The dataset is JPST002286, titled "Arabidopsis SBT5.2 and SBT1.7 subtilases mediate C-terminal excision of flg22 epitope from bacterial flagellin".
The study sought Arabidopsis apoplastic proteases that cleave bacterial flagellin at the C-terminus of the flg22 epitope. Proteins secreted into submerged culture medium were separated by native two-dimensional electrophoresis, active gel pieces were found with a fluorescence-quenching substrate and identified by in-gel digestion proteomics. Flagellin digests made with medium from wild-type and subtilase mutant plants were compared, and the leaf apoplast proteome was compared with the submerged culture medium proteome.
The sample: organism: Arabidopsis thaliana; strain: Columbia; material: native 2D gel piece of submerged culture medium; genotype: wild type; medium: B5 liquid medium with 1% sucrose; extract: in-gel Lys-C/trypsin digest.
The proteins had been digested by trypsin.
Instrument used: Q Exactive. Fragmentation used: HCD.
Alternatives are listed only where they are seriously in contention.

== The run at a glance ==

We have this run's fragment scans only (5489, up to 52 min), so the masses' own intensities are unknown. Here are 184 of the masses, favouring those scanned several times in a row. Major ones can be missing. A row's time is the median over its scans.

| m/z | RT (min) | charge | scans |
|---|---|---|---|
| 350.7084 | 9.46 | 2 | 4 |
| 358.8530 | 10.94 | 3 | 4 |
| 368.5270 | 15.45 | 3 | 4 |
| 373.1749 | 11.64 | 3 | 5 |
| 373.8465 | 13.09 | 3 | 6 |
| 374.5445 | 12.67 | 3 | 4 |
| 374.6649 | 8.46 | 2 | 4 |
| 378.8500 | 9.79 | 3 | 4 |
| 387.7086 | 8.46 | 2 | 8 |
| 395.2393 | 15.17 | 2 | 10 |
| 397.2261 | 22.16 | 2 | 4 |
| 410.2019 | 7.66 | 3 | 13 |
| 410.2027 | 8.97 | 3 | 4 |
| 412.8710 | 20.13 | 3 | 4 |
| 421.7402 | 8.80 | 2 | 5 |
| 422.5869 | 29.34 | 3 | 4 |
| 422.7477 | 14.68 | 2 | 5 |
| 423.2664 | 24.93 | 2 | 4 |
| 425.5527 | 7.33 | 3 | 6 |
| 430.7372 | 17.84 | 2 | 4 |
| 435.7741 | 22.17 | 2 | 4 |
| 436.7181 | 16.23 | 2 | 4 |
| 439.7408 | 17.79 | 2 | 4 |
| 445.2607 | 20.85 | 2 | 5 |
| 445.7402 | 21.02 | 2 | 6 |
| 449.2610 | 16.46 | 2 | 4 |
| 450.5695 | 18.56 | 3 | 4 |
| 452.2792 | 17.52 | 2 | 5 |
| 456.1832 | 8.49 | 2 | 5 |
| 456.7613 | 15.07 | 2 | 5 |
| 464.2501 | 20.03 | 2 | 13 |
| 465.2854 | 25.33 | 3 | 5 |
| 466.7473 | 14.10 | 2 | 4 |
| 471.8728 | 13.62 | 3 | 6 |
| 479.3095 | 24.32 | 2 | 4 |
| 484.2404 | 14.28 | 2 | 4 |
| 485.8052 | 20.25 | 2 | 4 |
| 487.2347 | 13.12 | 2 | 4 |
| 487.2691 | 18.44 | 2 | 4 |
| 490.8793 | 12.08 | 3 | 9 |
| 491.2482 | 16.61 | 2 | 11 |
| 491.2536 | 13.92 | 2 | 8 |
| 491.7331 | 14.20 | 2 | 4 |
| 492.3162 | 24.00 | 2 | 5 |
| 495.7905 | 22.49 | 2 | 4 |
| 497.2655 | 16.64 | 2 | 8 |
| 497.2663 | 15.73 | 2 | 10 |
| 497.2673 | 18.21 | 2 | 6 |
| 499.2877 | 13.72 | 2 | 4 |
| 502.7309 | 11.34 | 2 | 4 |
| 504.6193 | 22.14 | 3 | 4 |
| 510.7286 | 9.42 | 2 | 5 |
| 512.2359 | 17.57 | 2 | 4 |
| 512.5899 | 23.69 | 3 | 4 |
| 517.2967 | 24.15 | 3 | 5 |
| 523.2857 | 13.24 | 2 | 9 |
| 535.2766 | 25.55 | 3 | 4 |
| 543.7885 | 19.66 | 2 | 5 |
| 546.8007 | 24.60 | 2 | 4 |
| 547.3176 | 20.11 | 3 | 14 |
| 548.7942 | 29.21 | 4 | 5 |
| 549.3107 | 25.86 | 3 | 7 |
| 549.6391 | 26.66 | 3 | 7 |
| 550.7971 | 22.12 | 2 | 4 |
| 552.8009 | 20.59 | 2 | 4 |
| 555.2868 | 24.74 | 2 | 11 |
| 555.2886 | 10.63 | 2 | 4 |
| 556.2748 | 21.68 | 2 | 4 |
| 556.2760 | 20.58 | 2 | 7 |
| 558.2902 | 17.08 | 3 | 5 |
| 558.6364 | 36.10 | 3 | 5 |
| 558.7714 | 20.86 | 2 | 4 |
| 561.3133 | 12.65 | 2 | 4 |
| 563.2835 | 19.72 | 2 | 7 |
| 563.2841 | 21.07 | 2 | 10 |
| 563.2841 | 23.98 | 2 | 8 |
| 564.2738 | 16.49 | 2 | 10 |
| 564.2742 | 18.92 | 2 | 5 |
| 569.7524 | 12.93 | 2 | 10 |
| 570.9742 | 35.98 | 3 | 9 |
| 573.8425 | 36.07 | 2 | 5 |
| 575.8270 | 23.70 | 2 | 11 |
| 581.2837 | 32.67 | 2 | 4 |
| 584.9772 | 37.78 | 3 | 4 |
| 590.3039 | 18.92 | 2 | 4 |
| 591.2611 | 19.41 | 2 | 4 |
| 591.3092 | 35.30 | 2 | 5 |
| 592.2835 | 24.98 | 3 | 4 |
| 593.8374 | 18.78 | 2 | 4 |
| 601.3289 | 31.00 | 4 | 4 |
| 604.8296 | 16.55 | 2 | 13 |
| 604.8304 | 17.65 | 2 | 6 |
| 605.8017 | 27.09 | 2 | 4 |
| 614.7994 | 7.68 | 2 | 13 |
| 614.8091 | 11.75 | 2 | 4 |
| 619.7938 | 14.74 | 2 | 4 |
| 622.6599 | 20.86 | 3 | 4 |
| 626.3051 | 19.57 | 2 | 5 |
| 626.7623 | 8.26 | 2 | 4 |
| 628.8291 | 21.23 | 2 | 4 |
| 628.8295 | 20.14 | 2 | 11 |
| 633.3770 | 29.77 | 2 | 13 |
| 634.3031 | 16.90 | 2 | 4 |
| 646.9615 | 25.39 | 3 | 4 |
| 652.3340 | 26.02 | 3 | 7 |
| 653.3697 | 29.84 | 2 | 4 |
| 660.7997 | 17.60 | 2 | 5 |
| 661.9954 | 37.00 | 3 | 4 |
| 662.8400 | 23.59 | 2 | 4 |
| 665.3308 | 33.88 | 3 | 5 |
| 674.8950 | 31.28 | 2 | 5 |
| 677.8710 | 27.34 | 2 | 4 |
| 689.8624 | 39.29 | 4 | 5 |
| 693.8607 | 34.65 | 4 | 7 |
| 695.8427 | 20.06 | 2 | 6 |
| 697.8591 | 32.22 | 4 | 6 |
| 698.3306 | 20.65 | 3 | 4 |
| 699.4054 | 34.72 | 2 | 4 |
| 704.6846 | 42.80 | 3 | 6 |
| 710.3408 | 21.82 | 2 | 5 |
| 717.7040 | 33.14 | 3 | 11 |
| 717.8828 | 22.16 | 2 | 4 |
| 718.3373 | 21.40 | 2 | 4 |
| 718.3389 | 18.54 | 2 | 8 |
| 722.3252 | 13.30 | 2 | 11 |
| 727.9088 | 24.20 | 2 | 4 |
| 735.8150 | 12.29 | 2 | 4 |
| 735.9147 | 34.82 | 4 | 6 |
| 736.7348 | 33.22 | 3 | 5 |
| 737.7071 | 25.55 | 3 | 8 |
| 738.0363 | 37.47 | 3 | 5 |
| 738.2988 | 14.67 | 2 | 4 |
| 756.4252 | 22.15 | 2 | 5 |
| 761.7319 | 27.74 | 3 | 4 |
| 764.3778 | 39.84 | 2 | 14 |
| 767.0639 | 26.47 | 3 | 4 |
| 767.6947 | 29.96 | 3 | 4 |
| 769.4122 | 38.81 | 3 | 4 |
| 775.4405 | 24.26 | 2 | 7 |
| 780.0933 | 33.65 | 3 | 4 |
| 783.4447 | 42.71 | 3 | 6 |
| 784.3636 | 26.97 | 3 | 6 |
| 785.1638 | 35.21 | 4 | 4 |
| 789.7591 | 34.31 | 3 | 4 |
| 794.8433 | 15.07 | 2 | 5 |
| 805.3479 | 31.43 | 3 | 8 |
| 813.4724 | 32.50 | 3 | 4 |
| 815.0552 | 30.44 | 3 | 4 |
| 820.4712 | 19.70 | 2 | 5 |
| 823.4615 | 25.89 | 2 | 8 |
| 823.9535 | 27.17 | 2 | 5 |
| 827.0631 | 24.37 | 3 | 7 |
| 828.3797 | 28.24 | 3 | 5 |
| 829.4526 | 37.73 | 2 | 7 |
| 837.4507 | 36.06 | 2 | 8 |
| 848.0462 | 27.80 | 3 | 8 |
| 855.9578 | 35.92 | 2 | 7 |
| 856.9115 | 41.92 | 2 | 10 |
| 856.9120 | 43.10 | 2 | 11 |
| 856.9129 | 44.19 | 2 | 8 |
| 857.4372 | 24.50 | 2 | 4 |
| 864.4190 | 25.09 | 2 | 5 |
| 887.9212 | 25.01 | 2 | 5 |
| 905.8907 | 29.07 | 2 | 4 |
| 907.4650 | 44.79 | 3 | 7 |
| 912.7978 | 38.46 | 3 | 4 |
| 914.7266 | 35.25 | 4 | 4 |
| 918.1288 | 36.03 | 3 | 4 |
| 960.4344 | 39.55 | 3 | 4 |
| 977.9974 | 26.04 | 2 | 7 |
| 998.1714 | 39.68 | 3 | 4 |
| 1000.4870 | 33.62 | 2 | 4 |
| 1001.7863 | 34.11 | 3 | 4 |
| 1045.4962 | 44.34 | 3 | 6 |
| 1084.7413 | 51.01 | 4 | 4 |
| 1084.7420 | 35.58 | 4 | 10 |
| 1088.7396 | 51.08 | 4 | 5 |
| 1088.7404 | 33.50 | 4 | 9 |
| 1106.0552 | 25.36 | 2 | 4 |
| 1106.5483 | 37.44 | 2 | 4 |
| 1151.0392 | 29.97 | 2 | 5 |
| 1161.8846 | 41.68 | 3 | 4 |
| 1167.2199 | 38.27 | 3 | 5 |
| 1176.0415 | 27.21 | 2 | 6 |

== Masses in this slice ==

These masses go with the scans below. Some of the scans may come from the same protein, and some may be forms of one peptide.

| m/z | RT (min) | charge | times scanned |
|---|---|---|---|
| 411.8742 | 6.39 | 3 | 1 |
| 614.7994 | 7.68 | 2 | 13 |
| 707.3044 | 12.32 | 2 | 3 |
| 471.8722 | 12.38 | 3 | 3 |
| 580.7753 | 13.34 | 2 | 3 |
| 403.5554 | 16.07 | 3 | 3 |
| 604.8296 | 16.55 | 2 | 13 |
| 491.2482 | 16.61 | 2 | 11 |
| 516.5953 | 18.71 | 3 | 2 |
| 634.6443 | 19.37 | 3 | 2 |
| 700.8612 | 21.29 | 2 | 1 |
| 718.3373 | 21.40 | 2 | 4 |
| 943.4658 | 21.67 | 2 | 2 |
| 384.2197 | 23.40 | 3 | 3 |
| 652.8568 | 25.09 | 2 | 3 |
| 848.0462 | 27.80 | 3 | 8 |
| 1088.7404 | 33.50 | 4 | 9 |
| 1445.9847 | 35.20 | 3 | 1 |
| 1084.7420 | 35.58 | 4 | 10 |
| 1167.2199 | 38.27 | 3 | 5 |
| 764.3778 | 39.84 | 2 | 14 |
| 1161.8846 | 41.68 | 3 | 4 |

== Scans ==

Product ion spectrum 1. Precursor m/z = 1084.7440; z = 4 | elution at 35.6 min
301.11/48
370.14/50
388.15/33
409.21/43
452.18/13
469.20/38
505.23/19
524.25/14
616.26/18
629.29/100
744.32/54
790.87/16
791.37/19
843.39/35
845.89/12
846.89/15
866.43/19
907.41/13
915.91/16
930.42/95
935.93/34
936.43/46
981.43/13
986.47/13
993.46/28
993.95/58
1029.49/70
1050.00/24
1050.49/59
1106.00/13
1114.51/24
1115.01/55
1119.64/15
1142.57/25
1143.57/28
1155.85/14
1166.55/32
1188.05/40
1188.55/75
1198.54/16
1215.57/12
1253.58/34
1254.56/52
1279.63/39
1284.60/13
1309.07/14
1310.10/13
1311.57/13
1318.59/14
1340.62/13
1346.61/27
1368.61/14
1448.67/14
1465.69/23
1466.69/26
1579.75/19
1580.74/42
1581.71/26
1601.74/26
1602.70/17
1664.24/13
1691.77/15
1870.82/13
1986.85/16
Hits:
#1 DGQSVEGSIHGVSGSGFTQMFEIDYQNGEHIVSVDGYFDK 99%
Peak assignments: 301.11 = b3, 370.14 = b4-H2O, 388.15 = b4, 409.21 = y3, 469.20 = b5-H2O, 505.23 = int FEID, 616.26 = b6, 629.29 = y5, 744.32 = y6, 843.39 = y7, 845.89 = y15-NH3++, 907.41 = b19-NH3++, 915.91 = b19++, 930.42 = y8, 935.93 = y16++, 936.43 = y16++ M+1, 981.43 = b20++, 993.46 = y17++, 1029.49 = y9, 1050.00 = y18++, 1106.00 = y19-NH3++, 1114.51 = y19++, 1115.01 = y19++ M+1, 1142.57 = y10, 1143.57 = y10 M+1, 1166.55 = b12, 1188.05 = y20++, 1188.55 = y20++ M+1, 1253.58 = b13, 1279.63 = y11, 1309.07 = y22-NH3++, 1448.67 = y13-NH3, 1465.69 = y13, 1466.69 = y13 M+1, 1579.75 = y14, 1601.74 = b17

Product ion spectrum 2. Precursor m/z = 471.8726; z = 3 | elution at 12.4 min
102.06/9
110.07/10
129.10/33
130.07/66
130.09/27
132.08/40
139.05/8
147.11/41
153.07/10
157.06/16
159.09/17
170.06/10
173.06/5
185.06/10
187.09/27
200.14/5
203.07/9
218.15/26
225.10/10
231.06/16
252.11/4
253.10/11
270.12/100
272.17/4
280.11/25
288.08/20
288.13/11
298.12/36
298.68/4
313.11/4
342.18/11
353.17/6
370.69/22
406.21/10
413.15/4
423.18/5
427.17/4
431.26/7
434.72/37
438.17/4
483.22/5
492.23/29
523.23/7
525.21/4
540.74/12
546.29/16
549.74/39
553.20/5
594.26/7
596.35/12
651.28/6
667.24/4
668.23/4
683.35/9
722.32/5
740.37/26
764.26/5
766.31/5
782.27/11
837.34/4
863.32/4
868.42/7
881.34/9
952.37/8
Hits:
#1 EWDDGAGHDNVAK 99%
Peak assignments: 102.06 = a1, 110.07 = H immonium, 129.10 = y1-H2O, 130.09 = y1-NH3, 147.11 = y1, 159.09 = W immonium, 173.06 = int DG, 200.14 = y2-H2O, 203.07 = int DD-CO, 218.15 = y2, 231.06 = int DD, 288.08 = int DDG, 288.13 = a2, 298.12 = b2-H2O, 342.18 = y6++, 370.69 = y7++, 406.21 = y8++, 413.15 = b3-H2O, 431.26 = y4, 434.72 = y9++, 483.22 = y10-H2O++, 492.23 = y10++, 540.74 = y11-H2O++, 546.29 = y5, 549.74 = y11++, 683.35 = y6, 740.37 = y7, 868.42 = y9

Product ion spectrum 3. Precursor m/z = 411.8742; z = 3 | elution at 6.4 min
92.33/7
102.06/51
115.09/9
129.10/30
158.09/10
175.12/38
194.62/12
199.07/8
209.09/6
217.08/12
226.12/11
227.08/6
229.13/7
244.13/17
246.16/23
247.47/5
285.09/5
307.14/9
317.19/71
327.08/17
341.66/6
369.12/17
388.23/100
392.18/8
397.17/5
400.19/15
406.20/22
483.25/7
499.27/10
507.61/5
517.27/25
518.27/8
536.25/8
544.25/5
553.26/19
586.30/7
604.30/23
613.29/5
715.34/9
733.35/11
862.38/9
Hits:
#1 KDKEESEAAAR 99%
Peak assignments: 102.06 = E immonium, 158.09 = y1-NH3, 175.12 = y1, 194.62 = y4++, 199.07 = int ES-H2O, 217.08 = int ES, 226.12 = b2-H2O, 229.13 = y2-NH3, 244.13 = b2, 246.16 = y2, 307.14 = b5-NH3++, 317.19 = y3, 388.23 = y4, 406.20 = parent-NH3+++, 483.25 = b4-H2O, 499.27 = y5-H2O, 517.27 = y5, 544.25 = y10-H2O++, 553.26 = y10++, 586.30 = y6-H2O, 604.30 = y6, 715.34 = y7-H2O, 733.35 = y7, 862.38 = y8

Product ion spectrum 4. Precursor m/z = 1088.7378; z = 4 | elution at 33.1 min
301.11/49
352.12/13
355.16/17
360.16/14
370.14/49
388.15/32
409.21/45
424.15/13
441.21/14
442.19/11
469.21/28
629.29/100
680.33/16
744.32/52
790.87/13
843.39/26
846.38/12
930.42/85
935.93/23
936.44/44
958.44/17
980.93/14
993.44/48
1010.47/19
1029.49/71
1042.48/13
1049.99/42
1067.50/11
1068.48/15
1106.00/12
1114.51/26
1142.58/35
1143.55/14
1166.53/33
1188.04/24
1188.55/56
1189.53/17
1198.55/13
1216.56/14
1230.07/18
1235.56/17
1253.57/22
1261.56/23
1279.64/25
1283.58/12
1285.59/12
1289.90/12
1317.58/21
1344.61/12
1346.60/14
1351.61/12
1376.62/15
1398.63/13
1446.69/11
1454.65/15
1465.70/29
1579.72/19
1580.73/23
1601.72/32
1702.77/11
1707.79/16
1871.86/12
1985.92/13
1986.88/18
Relative to scan 1, the neutral mass is about 15.98 Da heavier. Recurring here: that scan's y11, y13, y14, y16++, y17++, y18++, y19++ and y20++.
Hits:
#1 DGQSVEGSIHGVSGSGFTQM[+15.9949]FEIDYQNGEHIVSVDGYFDK 99%
Peak assignments: 301.11 = b3, 370.14 = b4-H2O, 388.15 = b4, 409.21 = y3, 424.15 = int M[+15.9949]FE, 469.21 = b5-H2O, 629.29 = y5, 744.32 = y6, 843.39 = y7, 930.42 = y8, 935.93 = y16++, 936.44 = y16++ M+1, 980.93 = b20-NH3++, 993.44 = y17++, 1010.47 = b10, 1029.49 = y9, 1049.99 = y18++, 1106.00 = y19-NH3++, 1114.51 = y19++, 1142.58 = y10, 1166.53 = b12, 1188.04 = y20++, 1188.55 = y20++ M+1, 1235.56 = b13-H2O, 1253.57 = b13, 1261.56 = y21++, 1279.64 = y11, 1454.65 = b16, 1465.70 = y13, 1579.72 = y14, 1580.73 = y14 M+1, 1601.72 = b17, 1702.77 = b18, 1707.79 = y15

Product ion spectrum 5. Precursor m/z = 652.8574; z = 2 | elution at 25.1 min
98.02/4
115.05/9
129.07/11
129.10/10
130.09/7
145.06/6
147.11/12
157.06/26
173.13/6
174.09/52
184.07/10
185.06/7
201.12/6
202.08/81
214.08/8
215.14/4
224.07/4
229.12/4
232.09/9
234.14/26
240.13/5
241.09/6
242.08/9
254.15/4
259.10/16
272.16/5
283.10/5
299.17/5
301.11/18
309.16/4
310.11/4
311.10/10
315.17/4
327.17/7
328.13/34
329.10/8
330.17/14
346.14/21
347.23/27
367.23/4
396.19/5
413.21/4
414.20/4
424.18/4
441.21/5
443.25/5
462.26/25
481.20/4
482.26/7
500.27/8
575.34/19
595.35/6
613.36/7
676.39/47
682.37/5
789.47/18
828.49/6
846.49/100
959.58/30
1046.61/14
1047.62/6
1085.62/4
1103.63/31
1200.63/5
Hits:
#1 NSGSLGLTLDLSK 99%
Peak assignments: 129.10 = y1-H2O, 130.09 = y1-NH3, 145.06 = int SG, 147.11 = y1, 173.13 = int SL-CO, 174.09 = a2, 184.07 = b2-H2O, 185.06 = b2-NH3, 201.12 = int SL, 202.08 = b2, 214.08 = int SGS-H2O, 215.14 = int LT, 229.12 = int LD, 232.09 = int SGS, 234.14 = y2, 241.09 = b3-H2O, 242.08 = b3-NH3, 254.15 = int GLT-H2O, 259.10 = b3, 272.16 = int GLT, 315.17 = int GSLG, 328.13 = b4-H2O, 330.17 = int TLD, 346.14 = b4, 347.23 = y3, 441.21 = b5-H2O, 443.25 = int LTLD, 462.26 = y4, 575.34 = y5, 676.39 = y6, 789.47 = y7, 828.49 = y8-H2O, 846.49 = y8, 959.58 = y9, 1046.61 = y10, 1085.62 = y11-H2O, 1103.63 = y11

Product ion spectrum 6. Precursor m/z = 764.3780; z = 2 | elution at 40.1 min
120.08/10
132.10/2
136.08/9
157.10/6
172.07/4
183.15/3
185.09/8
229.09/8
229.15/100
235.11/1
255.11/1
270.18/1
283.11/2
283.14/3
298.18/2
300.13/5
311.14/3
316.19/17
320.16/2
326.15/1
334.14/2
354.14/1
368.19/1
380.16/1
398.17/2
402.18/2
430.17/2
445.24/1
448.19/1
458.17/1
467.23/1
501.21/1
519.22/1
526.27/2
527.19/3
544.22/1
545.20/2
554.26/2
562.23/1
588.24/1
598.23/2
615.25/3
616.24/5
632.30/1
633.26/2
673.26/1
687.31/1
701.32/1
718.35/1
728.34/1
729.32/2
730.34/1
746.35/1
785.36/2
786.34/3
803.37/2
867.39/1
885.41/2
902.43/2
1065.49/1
Hits:
#1 NGGAFDAIGVYFSPI 99%
Peak assignments: 120.08 = F immonium, 132.10 = y1, 136.08 = Y immonium, 157.10 = int GV, 172.07 = b2, 185.09 = int SP, 229.09 = b3, 229.15 = y2, 235.11 = int FS, 270.18 = int IGV, 283.11 = b4-NH3, 283.14 = int YF-CO, 298.18 = y3-H2O, 300.13 = b4, 311.14 = int YF, 316.19 = y3, 320.16 = int GVY, 334.14 = int AFD, 380.16 = int YFS-H2O, 398.17 = int YFS, 430.17 = b5-NH3, 445.24 = y4-H2O, 467.23 = int GVYF, 544.22 = b6-H2O, 545.20 = b6-NH3, 562.23 = b6, 615.25 = b7-H2O, 616.24 = b7-NH3, 633.26 = b7, 718.35 = a8, 728.34 = b8-H2O, 729.32 = b8-NH3, 746.35 = b8, 785.36 = b9-H2O, 786.34 = b9-NH3, 803.37 = b9, 885.41 = b10-NH3, 902.43 = b10, 1065.49 = b11

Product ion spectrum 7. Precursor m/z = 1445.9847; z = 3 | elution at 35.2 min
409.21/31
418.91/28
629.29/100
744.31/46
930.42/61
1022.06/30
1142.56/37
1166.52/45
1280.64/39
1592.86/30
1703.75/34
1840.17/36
Same neutral mass as scan 1, at another charge and at about the same time. Shared peaks include scan 1's y3, y5, y6, y8 and y10.
Hits:
#1 DGQSVEGSIHGVSGSGFTQMFEIDYQNGEHIVSVDGYFDK 60%
Peak assignments: 409.21 = y3, 629.29 = y5, 744.31 = y6, 930.42 = y8, 1142.56 = y10, 1166.52 = b12, 1703.75 = b32++

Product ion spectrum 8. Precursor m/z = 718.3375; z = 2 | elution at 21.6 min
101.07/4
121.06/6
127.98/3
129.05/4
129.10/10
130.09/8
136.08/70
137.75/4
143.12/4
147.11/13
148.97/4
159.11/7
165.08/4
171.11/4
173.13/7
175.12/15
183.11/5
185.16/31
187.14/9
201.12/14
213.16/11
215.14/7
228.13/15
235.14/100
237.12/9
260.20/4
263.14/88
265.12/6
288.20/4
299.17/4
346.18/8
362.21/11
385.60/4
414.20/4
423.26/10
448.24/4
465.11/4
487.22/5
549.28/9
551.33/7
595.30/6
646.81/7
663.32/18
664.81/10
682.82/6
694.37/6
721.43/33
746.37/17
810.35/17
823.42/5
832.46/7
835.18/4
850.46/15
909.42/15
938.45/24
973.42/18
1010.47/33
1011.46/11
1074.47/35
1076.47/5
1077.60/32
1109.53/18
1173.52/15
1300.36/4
Hits:
#1 VYVTYM[+15.9949]NTC[+57.0215]IR 99%
Peak assignments: 136.08 = Y immonium, 173.13 = int VT-CO, 175.12 = y1, 183.11 = int VT-H2O, 201.12 = int VT, 235.14 = a2, 237.12 = int TY-CO, 263.14 = b2, 265.12 = int TY, 288.20 = y2, 362.21 = b3, 448.24 = y3, 487.22 = y7++, 549.28 = y4, 663.32 = y5, 746.37 = y6-CH4SO, 810.35 = y6, 909.42 = y7-CH4SO, 973.42 = y7, 1010.47 = y8-CH4SO, 1074.47 = y8

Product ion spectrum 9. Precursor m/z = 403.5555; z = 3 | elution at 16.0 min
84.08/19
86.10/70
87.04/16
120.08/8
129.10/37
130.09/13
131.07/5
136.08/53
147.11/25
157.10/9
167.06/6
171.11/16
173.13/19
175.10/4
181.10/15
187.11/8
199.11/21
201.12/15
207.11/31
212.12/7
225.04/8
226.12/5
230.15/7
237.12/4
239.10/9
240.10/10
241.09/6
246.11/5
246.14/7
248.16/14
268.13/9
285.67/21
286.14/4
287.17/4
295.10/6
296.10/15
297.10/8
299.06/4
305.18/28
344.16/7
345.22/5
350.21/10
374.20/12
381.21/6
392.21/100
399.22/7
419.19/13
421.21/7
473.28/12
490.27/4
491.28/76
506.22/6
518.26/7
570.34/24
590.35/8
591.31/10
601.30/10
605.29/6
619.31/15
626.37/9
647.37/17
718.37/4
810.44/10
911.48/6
Hits:
#1 ISPTYGVVSGTK 99%
Peak assignments: 84.08 = K-NH3 immonium, 86.10 = L/I immonium, 129.10 = y1-H2O, 130.09 = y1-NH3, 136.08 = Y immonium, 147.11 = y1, 157.10 = int GV, 171.11 = int PT-CO, 173.13 = a2, 181.10 = int PT-H2O, 187.11 = int VS, 199.11 = int PT, 201.12 = b2, 230.15 = y2-H2O, 246.11 = int SGT, 246.14 = y5++, 248.16 = y2, 268.13 = int SPT-H2O, 286.14 = int SPT, 287.17 = y3-H2O, 305.18 = y3, 374.20 = y4-H2O, 381.21 = b4-H2O, 392.21 = y4, 399.22 = b4, 419.19 = int PTYG, 421.21 = int TYGV, 473.28 = y5-H2O, 491.28 = y5, 518.26 = int PTYGV, 590.35 = y6, 601.30 = b6-H2O, 619.31 = b6, 647.37 = y7, 718.37 = b7, 810.44 = y8, 911.48 = y9

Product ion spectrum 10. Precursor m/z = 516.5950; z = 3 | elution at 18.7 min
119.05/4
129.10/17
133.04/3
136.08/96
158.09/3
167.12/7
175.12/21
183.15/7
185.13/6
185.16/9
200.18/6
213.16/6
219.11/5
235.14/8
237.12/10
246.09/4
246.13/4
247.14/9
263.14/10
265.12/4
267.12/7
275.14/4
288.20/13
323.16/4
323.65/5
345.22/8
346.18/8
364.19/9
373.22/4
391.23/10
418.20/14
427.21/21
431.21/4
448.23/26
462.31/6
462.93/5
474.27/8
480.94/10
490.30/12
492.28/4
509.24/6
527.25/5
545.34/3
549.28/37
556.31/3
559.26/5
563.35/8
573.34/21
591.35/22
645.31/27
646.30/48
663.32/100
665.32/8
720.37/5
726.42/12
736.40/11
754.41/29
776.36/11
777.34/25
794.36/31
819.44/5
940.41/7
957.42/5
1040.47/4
Against scan 8, the neutral mass is about 112.10 Da heavier. Shared peaks include scan 8's y1, y2, y3, y4 and y5.
Hits:
#1 KVYVTYMNTC[+57.0215]IR 99%
Peak assignments: 133.04 = C(cam) immonium, 136.08 = Y immonium, 158.09 = y1-NH3, 175.12 = y1, 200.18 = a2, 235.14 = int VY-CO, 237.12 = int TY-CO, 246.09 = int MN, 263.14 = int VY, 265.12 = int TY, 275.14 = y4++, 288.20 = y2, 323.16 = y5-H2O++, 323.65 = y5-NH3++, 346.18 = int YVT-H2O, 364.19 = int YVT, 373.22 = b3-H2O, 391.23 = b3, 431.21 = y3-NH3, 448.23 = y3, 462.31 = a4, 490.30 = b4, 527.25 = int YVTY, 549.28 = y4, 563.35 = a5, 573.34 = b5-H2O, 591.35 = b5, 645.31 = y5-H2O, 646.30 = y5-NH3, 663.32 = y5, 726.42 = a6, 736.40 = b6-H2O, 754.41 = b6, 776.36 = y6-H2O, 777.34 = y6-NH3, 794.36 = y6, 940.41 = y7-NH3, 957.42 = y7, 1040.47 = y8-H2O

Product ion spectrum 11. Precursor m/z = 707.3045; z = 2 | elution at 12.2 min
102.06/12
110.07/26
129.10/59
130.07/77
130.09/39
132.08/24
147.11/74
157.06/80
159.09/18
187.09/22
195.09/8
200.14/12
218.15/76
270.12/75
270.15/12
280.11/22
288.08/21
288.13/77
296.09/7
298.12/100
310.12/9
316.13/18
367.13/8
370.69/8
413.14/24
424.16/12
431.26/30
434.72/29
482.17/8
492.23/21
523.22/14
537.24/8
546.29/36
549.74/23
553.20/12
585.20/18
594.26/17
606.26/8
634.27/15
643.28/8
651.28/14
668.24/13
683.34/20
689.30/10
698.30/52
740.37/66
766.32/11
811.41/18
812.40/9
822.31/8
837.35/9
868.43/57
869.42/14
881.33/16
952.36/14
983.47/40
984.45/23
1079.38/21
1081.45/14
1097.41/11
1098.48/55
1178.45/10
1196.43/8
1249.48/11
Same neutral mass as scan 2, in a different charge state and at about the same time. The peaks in common include scan 2's y5, y6, y7, y7++, y9, y9++, y10++ and y11++.
Hits:
#1 EWDDGAGHDNVAK 99%
Peak assignments: 102.06 = a1, 110.07 = H immonium, 129.10 = y1-H2O, 130.09 = y1-NH3, 147.11 = y1, 159.09 = W immonium, 195.09 = int GH, 200.14 = y2-H2O, 218.15 = y2, 288.08 = int DDG, 288.13 = a2, 298.12 = b2-H2O, 310.12 = int GHD, 316.13 = b2, 367.13 = int HDN, 370.69 = y7++, 413.14 = b3-H2O, 424.16 = int GHDN, 431.26 = y4, 434.72 = y9++, 492.23 = y10++, 546.29 = y5, 549.74 = y11++, 585.20 = b5-H2O, 634.27 = y12-NH3++, 683.34 = y6, 698.30 = parent-H2O++, 740.37 = y7, 811.41 = y8, 868.43 = y9, 1079.38 = b10-H2O, 1081.45 = y11-NH3, 1098.48 = y11, 1178.45 = b11-H2O, 1249.48 = b12-H2O

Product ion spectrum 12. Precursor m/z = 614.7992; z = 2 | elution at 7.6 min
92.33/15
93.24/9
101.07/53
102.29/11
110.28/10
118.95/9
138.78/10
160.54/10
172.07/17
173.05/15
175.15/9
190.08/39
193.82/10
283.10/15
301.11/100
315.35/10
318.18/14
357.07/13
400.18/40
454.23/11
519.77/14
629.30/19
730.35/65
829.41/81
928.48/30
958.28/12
Hits:
#1 DGQVVTSSHGNK 99%
Peak assignments: 101.07 = Q immonium, 172.07 = int GN, 173.05 = b2, 283.10 = b3-H2O, 301.11 = b3, 318.18 = y3, 400.18 = b4, 519.77 = y10-H2O++, 629.30 = y6, 730.35 = y7, 829.41 = y8, 928.48 = y9

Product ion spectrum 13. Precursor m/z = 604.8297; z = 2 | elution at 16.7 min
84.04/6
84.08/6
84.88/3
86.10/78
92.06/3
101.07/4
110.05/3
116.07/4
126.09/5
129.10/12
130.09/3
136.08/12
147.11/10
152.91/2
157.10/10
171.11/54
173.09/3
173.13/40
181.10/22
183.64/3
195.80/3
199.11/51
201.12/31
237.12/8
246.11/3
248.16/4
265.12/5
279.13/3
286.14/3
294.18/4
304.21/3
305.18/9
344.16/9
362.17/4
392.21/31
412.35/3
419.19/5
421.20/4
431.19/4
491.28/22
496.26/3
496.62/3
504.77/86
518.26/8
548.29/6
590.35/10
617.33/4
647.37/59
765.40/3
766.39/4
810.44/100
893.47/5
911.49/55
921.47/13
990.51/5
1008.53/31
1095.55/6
Same neutral mass as scan 9, in a different charge state. The peaks in common include scan 9's y2, y3, y4, y5, y6, y7, y8 and y9.
Hits:
#1 ISPTYGVVSGTK 99%
Peak assignments: 84.08 = K-NH3 immonium, 86.10 = L/I immonium, 129.10 = y1-H2O, 130.09 = y1-NH3, 136.08 = Y immonium, 147.11 = y1, 157.10 = int GV, 171.11 = int PT-CO, 173.13 = a2, 181.10 = int PT-H2O, 199.11 = int PT, 201.12 = b2, 237.12 = int TY-CO, 246.11 = int SGT, 248.16 = y2, 265.12 = int TY, 286.14 = int SPT, 305.18 = y3, 344.16 = int PTY-H2O, 362.17 = int PTY, 392.21 = y4, 419.19 = int PTYG, 491.28 = y5, 504.77 = y10++, 518.26 = int PTYGV, 548.29 = y11++, 590.35 = y6, 617.33 = int PTYGVV, 647.37 = y7, 810.44 = y8, 893.47 = y9-H2O, 911.49 = y9, 1008.53 = y10

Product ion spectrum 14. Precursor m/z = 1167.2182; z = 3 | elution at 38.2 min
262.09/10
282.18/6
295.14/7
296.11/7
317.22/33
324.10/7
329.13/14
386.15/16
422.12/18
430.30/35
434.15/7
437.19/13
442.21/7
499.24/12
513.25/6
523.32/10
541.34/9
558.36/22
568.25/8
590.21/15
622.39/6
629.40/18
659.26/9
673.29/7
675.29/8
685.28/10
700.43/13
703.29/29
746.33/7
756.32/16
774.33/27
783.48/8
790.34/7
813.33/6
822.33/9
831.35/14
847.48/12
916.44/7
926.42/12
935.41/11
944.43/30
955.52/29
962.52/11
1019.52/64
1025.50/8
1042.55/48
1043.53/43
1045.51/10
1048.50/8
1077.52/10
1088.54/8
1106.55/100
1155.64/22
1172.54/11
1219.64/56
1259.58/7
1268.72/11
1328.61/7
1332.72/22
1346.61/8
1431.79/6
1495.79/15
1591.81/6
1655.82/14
Hits:
#1 TC[+57.0215]C[+57.0215]PALAGLVESSPQC[+57.0215]LC[+57.0215]YLLSGDM[+15.9949]AAQLGIK 99%
Peak assignments: 262.09 = b2, 282.18 = int PAL, 296.11 = int C[+57.0215]Y-CO, 317.22 = y3, 324.10 = int C[+57.0215]Y, 329.13 = int C[+57.0215]PA, 386.15 = int PQC[+57.0215], 422.12 = b3, 430.30 = y4, 434.15 = int C[+57.0215]LC[+57.0215], 437.19 = int LC[+57.0215]Y, 442.21 = int C[+57.0215]PAL, 523.32 = int PALAGL, 541.34 = y5-NH3, 558.36 = y5, 590.21 = b5, 629.40 = y6, 659.26 = int PQC[+57.0215]LC[+57.0215], 675.29 = a6, 685.28 = b6-H2O, 700.43 = y7, 703.29 = b6, 756.32 = b7-H2O, 774.33 = b7, 813.33 = b8-H2O, 822.33 = int PQC[+57.0215]LC[+57.0215]Y, 831.35 = b8, 916.44 = a9, 926.42 = b9-H2O, 944.43 = b9, 955.52 = y10-CH4SO, 1019.52 = y10, 1025.50 = b10-H2O, 1042.55 = y11-CH4SO, 1077.52 = y19++, 1088.54 = y11-H2O, 1106.55 = y11, 1155.64 = y12-CH4SO, 1172.54 = b11, 1219.64 = y12, 1259.58 = b12, 1268.72 = y13-CH4SO, 1328.61 = b13-H2O, 1332.72 = y13, 1346.61 = b13, 1431.79 = y14-CH4SO, 1495.79 = y14, 1591.81 = y15-CH4SO, 1655.82 = y15

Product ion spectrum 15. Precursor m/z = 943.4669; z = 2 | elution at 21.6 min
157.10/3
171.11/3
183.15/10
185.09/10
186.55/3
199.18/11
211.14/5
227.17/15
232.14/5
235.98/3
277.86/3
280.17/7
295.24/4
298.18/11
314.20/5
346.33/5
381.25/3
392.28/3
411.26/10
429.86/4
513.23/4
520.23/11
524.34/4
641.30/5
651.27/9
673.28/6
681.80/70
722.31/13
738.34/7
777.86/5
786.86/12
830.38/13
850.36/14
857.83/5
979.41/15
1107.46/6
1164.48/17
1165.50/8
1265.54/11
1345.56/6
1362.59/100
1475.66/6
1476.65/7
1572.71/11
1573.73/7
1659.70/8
Hits:
#1 ILSPLPTGQEQAMC[+57.0215]QGR 99%
Peak assignments: 157.10 = int SP-CO, 183.15 = int PL-CO, 185.09 = int SP, 199.18 = a2, 211.14 = int PL, 227.17 = b2, 232.14 = y2, 280.17 = int LSP-H2O, 298.18 = int LSP, 314.20 = b3, 411.26 = b4, 513.23 = int PTGQE, 520.23 = y4, 524.34 = b5, 651.27 = y5, 673.28 = y12-NH3++, 681.80 = y12++, 722.31 = y6, 738.34 = y13++, 777.86 = y14-H2O++, 786.86 = y14++, 830.38 = y15++, 850.36 = y7, 979.41 = y8, 1107.46 = y9, 1164.48 = y10, 1265.54 = y11, 1345.56 = y12-NH3, 1362.59 = y12, 1475.66 = y13, 1572.71 = y14

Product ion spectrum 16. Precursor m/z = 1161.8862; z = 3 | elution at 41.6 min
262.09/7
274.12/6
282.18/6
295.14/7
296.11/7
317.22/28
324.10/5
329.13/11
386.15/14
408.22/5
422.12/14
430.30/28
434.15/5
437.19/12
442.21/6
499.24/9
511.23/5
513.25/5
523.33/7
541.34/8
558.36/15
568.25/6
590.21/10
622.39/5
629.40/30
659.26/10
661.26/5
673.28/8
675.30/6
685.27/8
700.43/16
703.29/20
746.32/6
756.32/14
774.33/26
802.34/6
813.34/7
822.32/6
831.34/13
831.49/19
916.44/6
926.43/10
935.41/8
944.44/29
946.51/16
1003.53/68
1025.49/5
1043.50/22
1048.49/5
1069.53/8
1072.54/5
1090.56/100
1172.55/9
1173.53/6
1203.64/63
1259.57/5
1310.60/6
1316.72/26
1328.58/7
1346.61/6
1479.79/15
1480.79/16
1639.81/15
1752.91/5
Compared with scan 14, the neutral mass is about 16.00 Da lighter. Recurring here: scan 14's b11, b12, b13, y3, y4, y5, y6 and y7. Moved by the same mass: that scan's y10 to 1003.53, y11 to 1090.56, y12 to 1203.64, y13 to 1316.72, y14 to 1479.79.
Hits:
#1 TC[+57.0215]C[+57.0215]PALAGLVESSPQC[+57.0215]LC[+57.0215]YLLSGDMAAQLGIK 99%
Peak assignments: 262.09 = b2, 274.12 = int C[+57.0215]L, 282.18 = int PAL, 296.11 = int C[+57.0215]Y-CO, 317.22 = y3, 324.10 = int C[+57.0215]Y, 329.13 = int C[+57.0215]PA, 386.15 = int PQC[+57.0215], 422.12 = b3, 430.30 = y4, 434.15 = int C[+57.0215]LC[+57.0215], 437.19 = int LC[+57.0215]Y, 442.21 = int C[+57.0215]PAL, 499.24 = int PQC[+57.0215]L, 523.33 = int PALAGL, 541.34 = y5-NH3, 558.36 = y5, 590.21 = b5, 629.40 = y6, 659.26 = int PQC[+57.0215]LC[+57.0215], 675.30 = a6, 685.27 = b6-H2O, 700.43 = y7, 703.29 = b6, 756.32 = b7-H2O, 774.33 = b7, 813.34 = b8-H2O, 822.32 = int PQC[+57.0215]LC[+57.0215]Y, 831.34 = b8, 916.44 = a9, 926.43 = b9-H2O, 944.44 = b9, 946.51 = y9, 1003.53 = y10, 1025.49 = b10-H2O, 1043.50 = b10, 1069.53 = y19++, 1072.54 = y11-H2O, 1090.56 = y11, 1172.55 = b11, 1203.64 = y12, 1259.57 = b12, 1316.72 = y13, 1328.58 = b13-H2O, 1346.61 = b13, 1479.79 = y14, 1480.79 = y14 M+1, 1639.81 = y15, 1752.91 = y16

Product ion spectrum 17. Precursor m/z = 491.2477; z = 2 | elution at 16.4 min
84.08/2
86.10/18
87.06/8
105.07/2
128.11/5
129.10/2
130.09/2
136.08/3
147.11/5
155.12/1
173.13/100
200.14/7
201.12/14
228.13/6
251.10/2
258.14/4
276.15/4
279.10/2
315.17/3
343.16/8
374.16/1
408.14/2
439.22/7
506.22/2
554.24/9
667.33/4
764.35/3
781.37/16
Hits:
#1 SINIDYEK 99%
Peak assignments: 84.08 = K-NH3 immonium, 86.10 = L/I immonium, 87.06 = N immonium, 129.10 = y1-H2O, 130.09 = y1-NH3, 136.08 = Y immonium, 147.11 = y1, 173.13 = a2, 200.14 = int IN-CO, 201.12 = b2, 228.13 = int IN, 251.10 = int DY-CO, 258.14 = y2-H2O, 276.15 = y2, 279.10 = int DY, 315.17 = b3, 343.16 = int NID, 408.14 = int DYE, 439.22 = y3, 506.22 = int NIDY, 554.24 = y4, 667.33 = y5, 764.35 = y6-NH3, 781.37 = y6

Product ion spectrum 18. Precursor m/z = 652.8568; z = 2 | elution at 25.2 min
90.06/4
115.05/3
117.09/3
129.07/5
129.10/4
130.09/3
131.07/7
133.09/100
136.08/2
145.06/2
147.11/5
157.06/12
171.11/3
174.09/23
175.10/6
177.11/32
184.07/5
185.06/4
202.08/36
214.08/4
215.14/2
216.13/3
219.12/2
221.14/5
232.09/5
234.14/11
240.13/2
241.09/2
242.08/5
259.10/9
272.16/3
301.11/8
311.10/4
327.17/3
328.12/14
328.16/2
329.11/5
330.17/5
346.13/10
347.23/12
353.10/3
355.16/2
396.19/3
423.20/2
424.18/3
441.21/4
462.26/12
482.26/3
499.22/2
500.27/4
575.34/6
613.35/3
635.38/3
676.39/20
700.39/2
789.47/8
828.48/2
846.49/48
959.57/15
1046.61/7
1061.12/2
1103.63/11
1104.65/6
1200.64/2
Same precursor as scan 5 and at about the same time. Recurring here: scan 5's y4, y5, y6, y7, y8, y9, y10 and y11.
Hits:
#1 NSGSLGLTLDLSK 99%
Peak assignments: 129.10 = y1-H2O, 130.09 = y1-NH3, 145.06 = int SG, 147.11 = y1, 171.11 = int LG, 174.09 = a2, 184.07 = b2-H2O, 185.06 = b2-NH3, 202.08 = b2, 214.08 = int SGS-H2O, 215.14 = int LT, 216.13 = y2-H2O, 232.09 = int SGS, 234.14 = y2, 241.09 = b3-H2O, 242.08 = b3-NH3, 259.10 = b3, 272.16 = int GLT, 328.12 = b4-H2O, 329.11 = b4-NH3, 330.17 = int TLD, 346.13 = b4, 347.23 = y3, 441.21 = b5-H2O, 462.26 = y4, 499.22 = b6-NH3, 575.34 = y5, 676.39 = y6, 789.47 = y7, 828.48 = y8-H2O, 846.49 = y8, 959.57 = y9, 1046.61 = y10, 1103.63 = y11

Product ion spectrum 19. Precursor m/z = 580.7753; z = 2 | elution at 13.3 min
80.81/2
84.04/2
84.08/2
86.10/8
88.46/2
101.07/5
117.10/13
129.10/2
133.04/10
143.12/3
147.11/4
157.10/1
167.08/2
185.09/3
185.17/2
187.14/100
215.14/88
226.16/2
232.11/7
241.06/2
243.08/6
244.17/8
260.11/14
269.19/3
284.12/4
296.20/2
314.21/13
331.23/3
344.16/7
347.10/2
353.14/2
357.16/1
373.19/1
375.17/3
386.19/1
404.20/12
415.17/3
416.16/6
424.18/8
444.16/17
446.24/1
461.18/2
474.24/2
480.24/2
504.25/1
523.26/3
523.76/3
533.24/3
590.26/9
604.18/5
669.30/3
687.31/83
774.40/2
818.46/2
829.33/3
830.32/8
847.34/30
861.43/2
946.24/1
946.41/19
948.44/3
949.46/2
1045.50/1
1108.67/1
Hits:
#1 TLVC[+57.0215]PGEC[+57.0215]PK 99%
Peak assignments: 84.04 = E-H2O immonium, 84.08 = K-NH3 immonium, 86.10 = L/I immonium, 129.10 = y1-H2O, 133.04 = C(cam) immonium, 147.11 = y1, 187.14 = a2, 215.14 = b2, 226.16 = y2-H2O, 232.11 = int VC[+57.0215]-CO, 244.17 = y2, 260.11 = int VC[+57.0215], 284.12 = int PGE, 296.20 = b3-H2O, 314.21 = b3, 344.16 = y6++, 347.10 = int GEC[+57.0215], 357.16 = int VC[+57.0215]P, 373.19 = int LVC[+57.0215], 386.19 = y3-H2O, 404.20 = y3, 415.17 = y7-H2O++, 424.18 = y7++, 444.16 = int C[+57.0215]PGE, 446.24 = a4, 474.24 = b4, 533.24 = y4, 590.26 = y5, 669.30 = y6-H2O, 687.31 = y6, 829.33 = y7-H2O, 830.32 = y7-NH3, 847.34 = y7, 946.41 = y8

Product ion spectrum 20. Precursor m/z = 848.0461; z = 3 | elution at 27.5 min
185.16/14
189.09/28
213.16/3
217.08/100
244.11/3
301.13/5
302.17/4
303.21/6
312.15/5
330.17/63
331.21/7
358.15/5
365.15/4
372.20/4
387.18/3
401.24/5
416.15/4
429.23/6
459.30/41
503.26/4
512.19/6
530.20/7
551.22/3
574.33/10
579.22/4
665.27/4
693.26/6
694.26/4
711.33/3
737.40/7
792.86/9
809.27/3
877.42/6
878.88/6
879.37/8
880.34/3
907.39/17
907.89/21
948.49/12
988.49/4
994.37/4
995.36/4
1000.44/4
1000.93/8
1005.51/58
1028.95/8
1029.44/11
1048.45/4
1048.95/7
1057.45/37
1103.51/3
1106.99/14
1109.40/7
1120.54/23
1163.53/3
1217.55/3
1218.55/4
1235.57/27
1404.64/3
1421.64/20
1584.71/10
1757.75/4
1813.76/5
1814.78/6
Hits:
#1 SELVGGWGGDYWDDGPNYDGVRK 99%
Peak assignments: 185.16 = int LV-CO, 189.09 = a2, 213.16 = int LV, 217.08 = b2, 244.11 = int GW, 301.13 = int GGW, 302.17 = a3, 303.21 = y2, 312.15 = b3-H2O, 330.17 = b3, 358.15 = int GGWG, 401.24 = a4, 416.15 = int WGGD, 429.23 = b4, 459.30 = y4, 503.26 = y9++, 574.33 = y5, 711.33 = y12++, 737.40 = y6, 792.86 = y13++, 878.88 = y15++, 907.39 = y16++, 907.89 = y16++ M+1, 948.49 = y8, 988.49 = y9-NH3, 1000.44 = y17++, 1000.93 = y17++ M+1, 1005.51 = y9, 1028.95 = y18++, 1029.44 = y18++ M+1, 1048.45 = y19-H2O++, 1048.95 = y19-NH3++, 1057.45 = y19++, 1103.51 = y10-NH3, 1106.99 = y20++, 1120.54 = y10, 1163.53 = y21++, 1217.55 = y11-H2O, 1218.55 = y11-NH3, 1235.57 = y11, 1421.64 = y12, 1584.71 = y13

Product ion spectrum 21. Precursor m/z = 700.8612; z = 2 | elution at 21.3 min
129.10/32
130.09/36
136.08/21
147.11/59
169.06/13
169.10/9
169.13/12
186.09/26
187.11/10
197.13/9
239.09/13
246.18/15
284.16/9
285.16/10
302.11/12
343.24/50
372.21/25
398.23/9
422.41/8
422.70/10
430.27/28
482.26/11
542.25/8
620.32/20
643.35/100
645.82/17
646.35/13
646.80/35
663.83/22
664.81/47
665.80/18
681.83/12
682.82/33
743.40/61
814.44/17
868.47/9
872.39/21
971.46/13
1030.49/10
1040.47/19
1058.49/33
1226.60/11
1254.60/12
Hits:
#1 DWREDGIVSPVK 99%
Peak assignments: 129.10 = y1-H2O, 130.09 = y1-NH3, 147.11 = y1, 169.10 = int VS-H2O, 169.13 = int PV-CO, 187.11 = int VS, 197.13 = int PV, 246.18 = y2, 284.16 = int VSP, 302.11 = b2, 343.24 = y3, 430.27 = y4, 643.35 = y11++, 872.39 = b7, 971.46 = b8, 1040.47 = b9-H2O, 1058.49 = b9, 1254.60 = b11

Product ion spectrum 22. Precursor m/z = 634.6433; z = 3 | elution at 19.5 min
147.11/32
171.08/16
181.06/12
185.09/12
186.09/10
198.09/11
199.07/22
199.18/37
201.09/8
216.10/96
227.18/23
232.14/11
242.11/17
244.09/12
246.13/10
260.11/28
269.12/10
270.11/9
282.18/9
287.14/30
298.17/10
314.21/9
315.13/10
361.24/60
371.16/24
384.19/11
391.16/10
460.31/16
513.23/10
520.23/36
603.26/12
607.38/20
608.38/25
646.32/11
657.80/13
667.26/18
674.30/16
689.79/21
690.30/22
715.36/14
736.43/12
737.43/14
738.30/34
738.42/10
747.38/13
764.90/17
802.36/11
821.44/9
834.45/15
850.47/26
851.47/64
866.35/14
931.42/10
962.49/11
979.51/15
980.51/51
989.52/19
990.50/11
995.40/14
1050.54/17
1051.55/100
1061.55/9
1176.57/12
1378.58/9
Compared with scan 15, this peptide measures about 15.99 Da heavier. Recurring here: scan 15's b2, b3, y2 and y4. Shifted by that mass: scan 15's y5 to 667.26, y6 to 738.30, y7 to 866.35, y8 to 995.40, y12 to 1378.58.
Hits:
#1 ILSPLPTGQEQAM[+15.9949]C[+57.0215]QGR 99%
Peak assignments: 199.18 = a2, 227.18 = b2, 232.14 = y2, 314.21 = b3, 520.23 = y4, 603.26 = y5-CH4SO, 657.80 = y12-CH4SO++, 667.26 = y5, 689.79 = y12++, 690.30 = y12++ M+1, 738.30 = y6, 802.36 = y7-CH4SO, 866.35 = y7, 995.40 = y8, 1378.58 = y12
Looks chimeric with: TNAENEFVTIK (2+), giving 147.11 = y1, 216.10 = b2, 287.14 = b3, 361.24 = y3, 460.31 = y4, 607.38 = y5, 850.47 = y7, 979.51 = y8, 1050.54 = y9

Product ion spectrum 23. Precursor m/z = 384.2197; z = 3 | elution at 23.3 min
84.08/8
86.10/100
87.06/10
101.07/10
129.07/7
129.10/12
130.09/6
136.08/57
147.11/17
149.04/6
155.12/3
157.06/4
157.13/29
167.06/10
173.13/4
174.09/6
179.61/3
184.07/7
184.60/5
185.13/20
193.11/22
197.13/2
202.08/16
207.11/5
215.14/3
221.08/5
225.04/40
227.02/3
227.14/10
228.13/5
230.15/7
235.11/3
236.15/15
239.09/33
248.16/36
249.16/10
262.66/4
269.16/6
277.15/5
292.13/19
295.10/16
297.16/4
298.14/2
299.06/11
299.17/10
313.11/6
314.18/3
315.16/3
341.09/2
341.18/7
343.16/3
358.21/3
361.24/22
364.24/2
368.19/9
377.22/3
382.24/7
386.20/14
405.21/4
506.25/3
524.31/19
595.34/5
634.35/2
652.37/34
Hits:
#1 ALNSIGAYLTK 99%
Peak assignments: 84.08 = K-NH3 immonium, 86.10 = L/I immonium, 87.06 = N immonium, 101.07 = int GA-CO, 129.07 = int GA, 129.10 = y1-H2O, 130.09 = y1-NH3, 136.08 = Y immonium, 147.11 = y1, 157.13 = a2, 174.09 = int NS-CO, 184.07 = int NS-H2O, 185.13 = b2, 197.13 = int LT-H2O, 202.08 = int NS, 207.11 = int AY-CO, 215.14 = int LT, 228.13 = int LN, 230.15 = y2-H2O, 235.11 = int AY, 248.16 = y2, 249.16 = int YL-CO, 262.66 = y4++, 277.15 = int YL, 292.13 = int GAY, 299.17 = b3, 358.21 = a4, 361.24 = y3, 368.19 = b4-H2O, 386.20 = b4, 405.21 = int IGAY, 524.31 = y4, 595.34 = y5, 634.35 = y6-H2O, 652.37 = y6

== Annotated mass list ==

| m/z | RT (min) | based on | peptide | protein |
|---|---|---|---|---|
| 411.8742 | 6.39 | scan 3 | KDKEESEAAAR | Late embryogenesis abundant (LEA) protein-like protein (A0A654GCX5) |
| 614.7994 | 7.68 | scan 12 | DGQVVTSSHGNK | JAL9 |
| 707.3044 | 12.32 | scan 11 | EWDDGAGHDNVAK | JAL9 |
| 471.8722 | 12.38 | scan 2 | EWDDGAGHDNVAK | JAL9 |
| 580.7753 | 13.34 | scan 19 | TLVC[+57.0215]PGEC[+57.0215]PK | Late embryogenesis abundant (LEA) protein-like protein (A0A654GCX5) |
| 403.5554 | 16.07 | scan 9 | ISPTYGVVSGTK | JAL9 |
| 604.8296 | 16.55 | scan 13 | ISPTYGVVSGTK | JAL9 |
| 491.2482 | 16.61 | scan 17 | SINIDYEK | JAL9 |
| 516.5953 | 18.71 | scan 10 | KVYVTYMNTC[+57.0215]IR | JAL9 |
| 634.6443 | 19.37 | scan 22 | ILSPLPTGQEQAM[+15.9949]C[+57.0215]QGR | Late embryogenesis abundant (LEA) protein-like protein (A0A654GCX5) |
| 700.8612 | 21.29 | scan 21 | DWREDGIVSPVK | ALEU (or a close relative) |
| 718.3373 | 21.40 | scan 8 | VYVTYM[+15.9949]NTC[+57.0215]IR | JAL9 |
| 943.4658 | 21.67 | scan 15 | ILSPLPTGQEQAMC[+57.0215]QGR | Late embryogenesis abundant (LEA) protein-like protein (A0A654GCX5) |
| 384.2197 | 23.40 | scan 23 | ALNSIGAYLTK | JAL9 |
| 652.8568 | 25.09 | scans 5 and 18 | NSGSLGLTLDLSK | LTPG11 |
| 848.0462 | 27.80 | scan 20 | SELVGGWGGDYWDDGPNYDGVRK | JAL9 |
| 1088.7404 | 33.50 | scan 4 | DGQSVEGSIHGVSGSGFTQM[+15.9949]FEIDYQNGEHIVSVDGYFDK | JAL9 |
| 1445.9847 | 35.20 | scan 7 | DGQSVEGSIHGVSGSGFTQMFEIDYQNGEHIVSVDGYFDK (uncertain) | JAL9, if the peptide is right |
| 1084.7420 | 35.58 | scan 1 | DGQSVEGSIHGVSGSGFTQMFEIDYQNGEHIVSVDGYFDK | JAL9 |
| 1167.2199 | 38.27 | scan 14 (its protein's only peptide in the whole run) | TC[+57.0215]C[+57.0215]PALAGLVESSPQC[+57.0215]LC[+57.0215]YLLSGDM[+15.9949]AAQLGIK | LTPG2 (rests on one peptide) |
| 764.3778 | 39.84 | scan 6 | NGGAFDAIGVYFSPI | JAL9 |
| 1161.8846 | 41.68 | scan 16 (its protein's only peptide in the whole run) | TC[+57.0215]C[+57.0215]PALAGLVESSPQC[+57.0215]LC[+57.0215]YLLSGDMAAQLGIK | LTPG2 (rests on one peptide) |

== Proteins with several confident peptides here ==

- Scans 1, 2, 4, 6, 8, 9, 10, 11, 12, 13, 17, 20 and 23: 10 peptides of Jacalin-related lectin 9 (JAL9, F4IB95, Arabidopsis thaliana). These scans cover residues 36-48, 68-107, 155-165, 171-224, 272-283 and 300-314 of its 314 residues. Scan 7 may belong here too.
- Scans 3, 15, 19 and 22: 3 peptides of Late embryogenesis abundant (LEA) protein-like protein (At5g60530, A0A654GCX5, Arabidopsis thaliana). These scans cover residues 127-137, 140-156 and 163-172 of its 439 residues.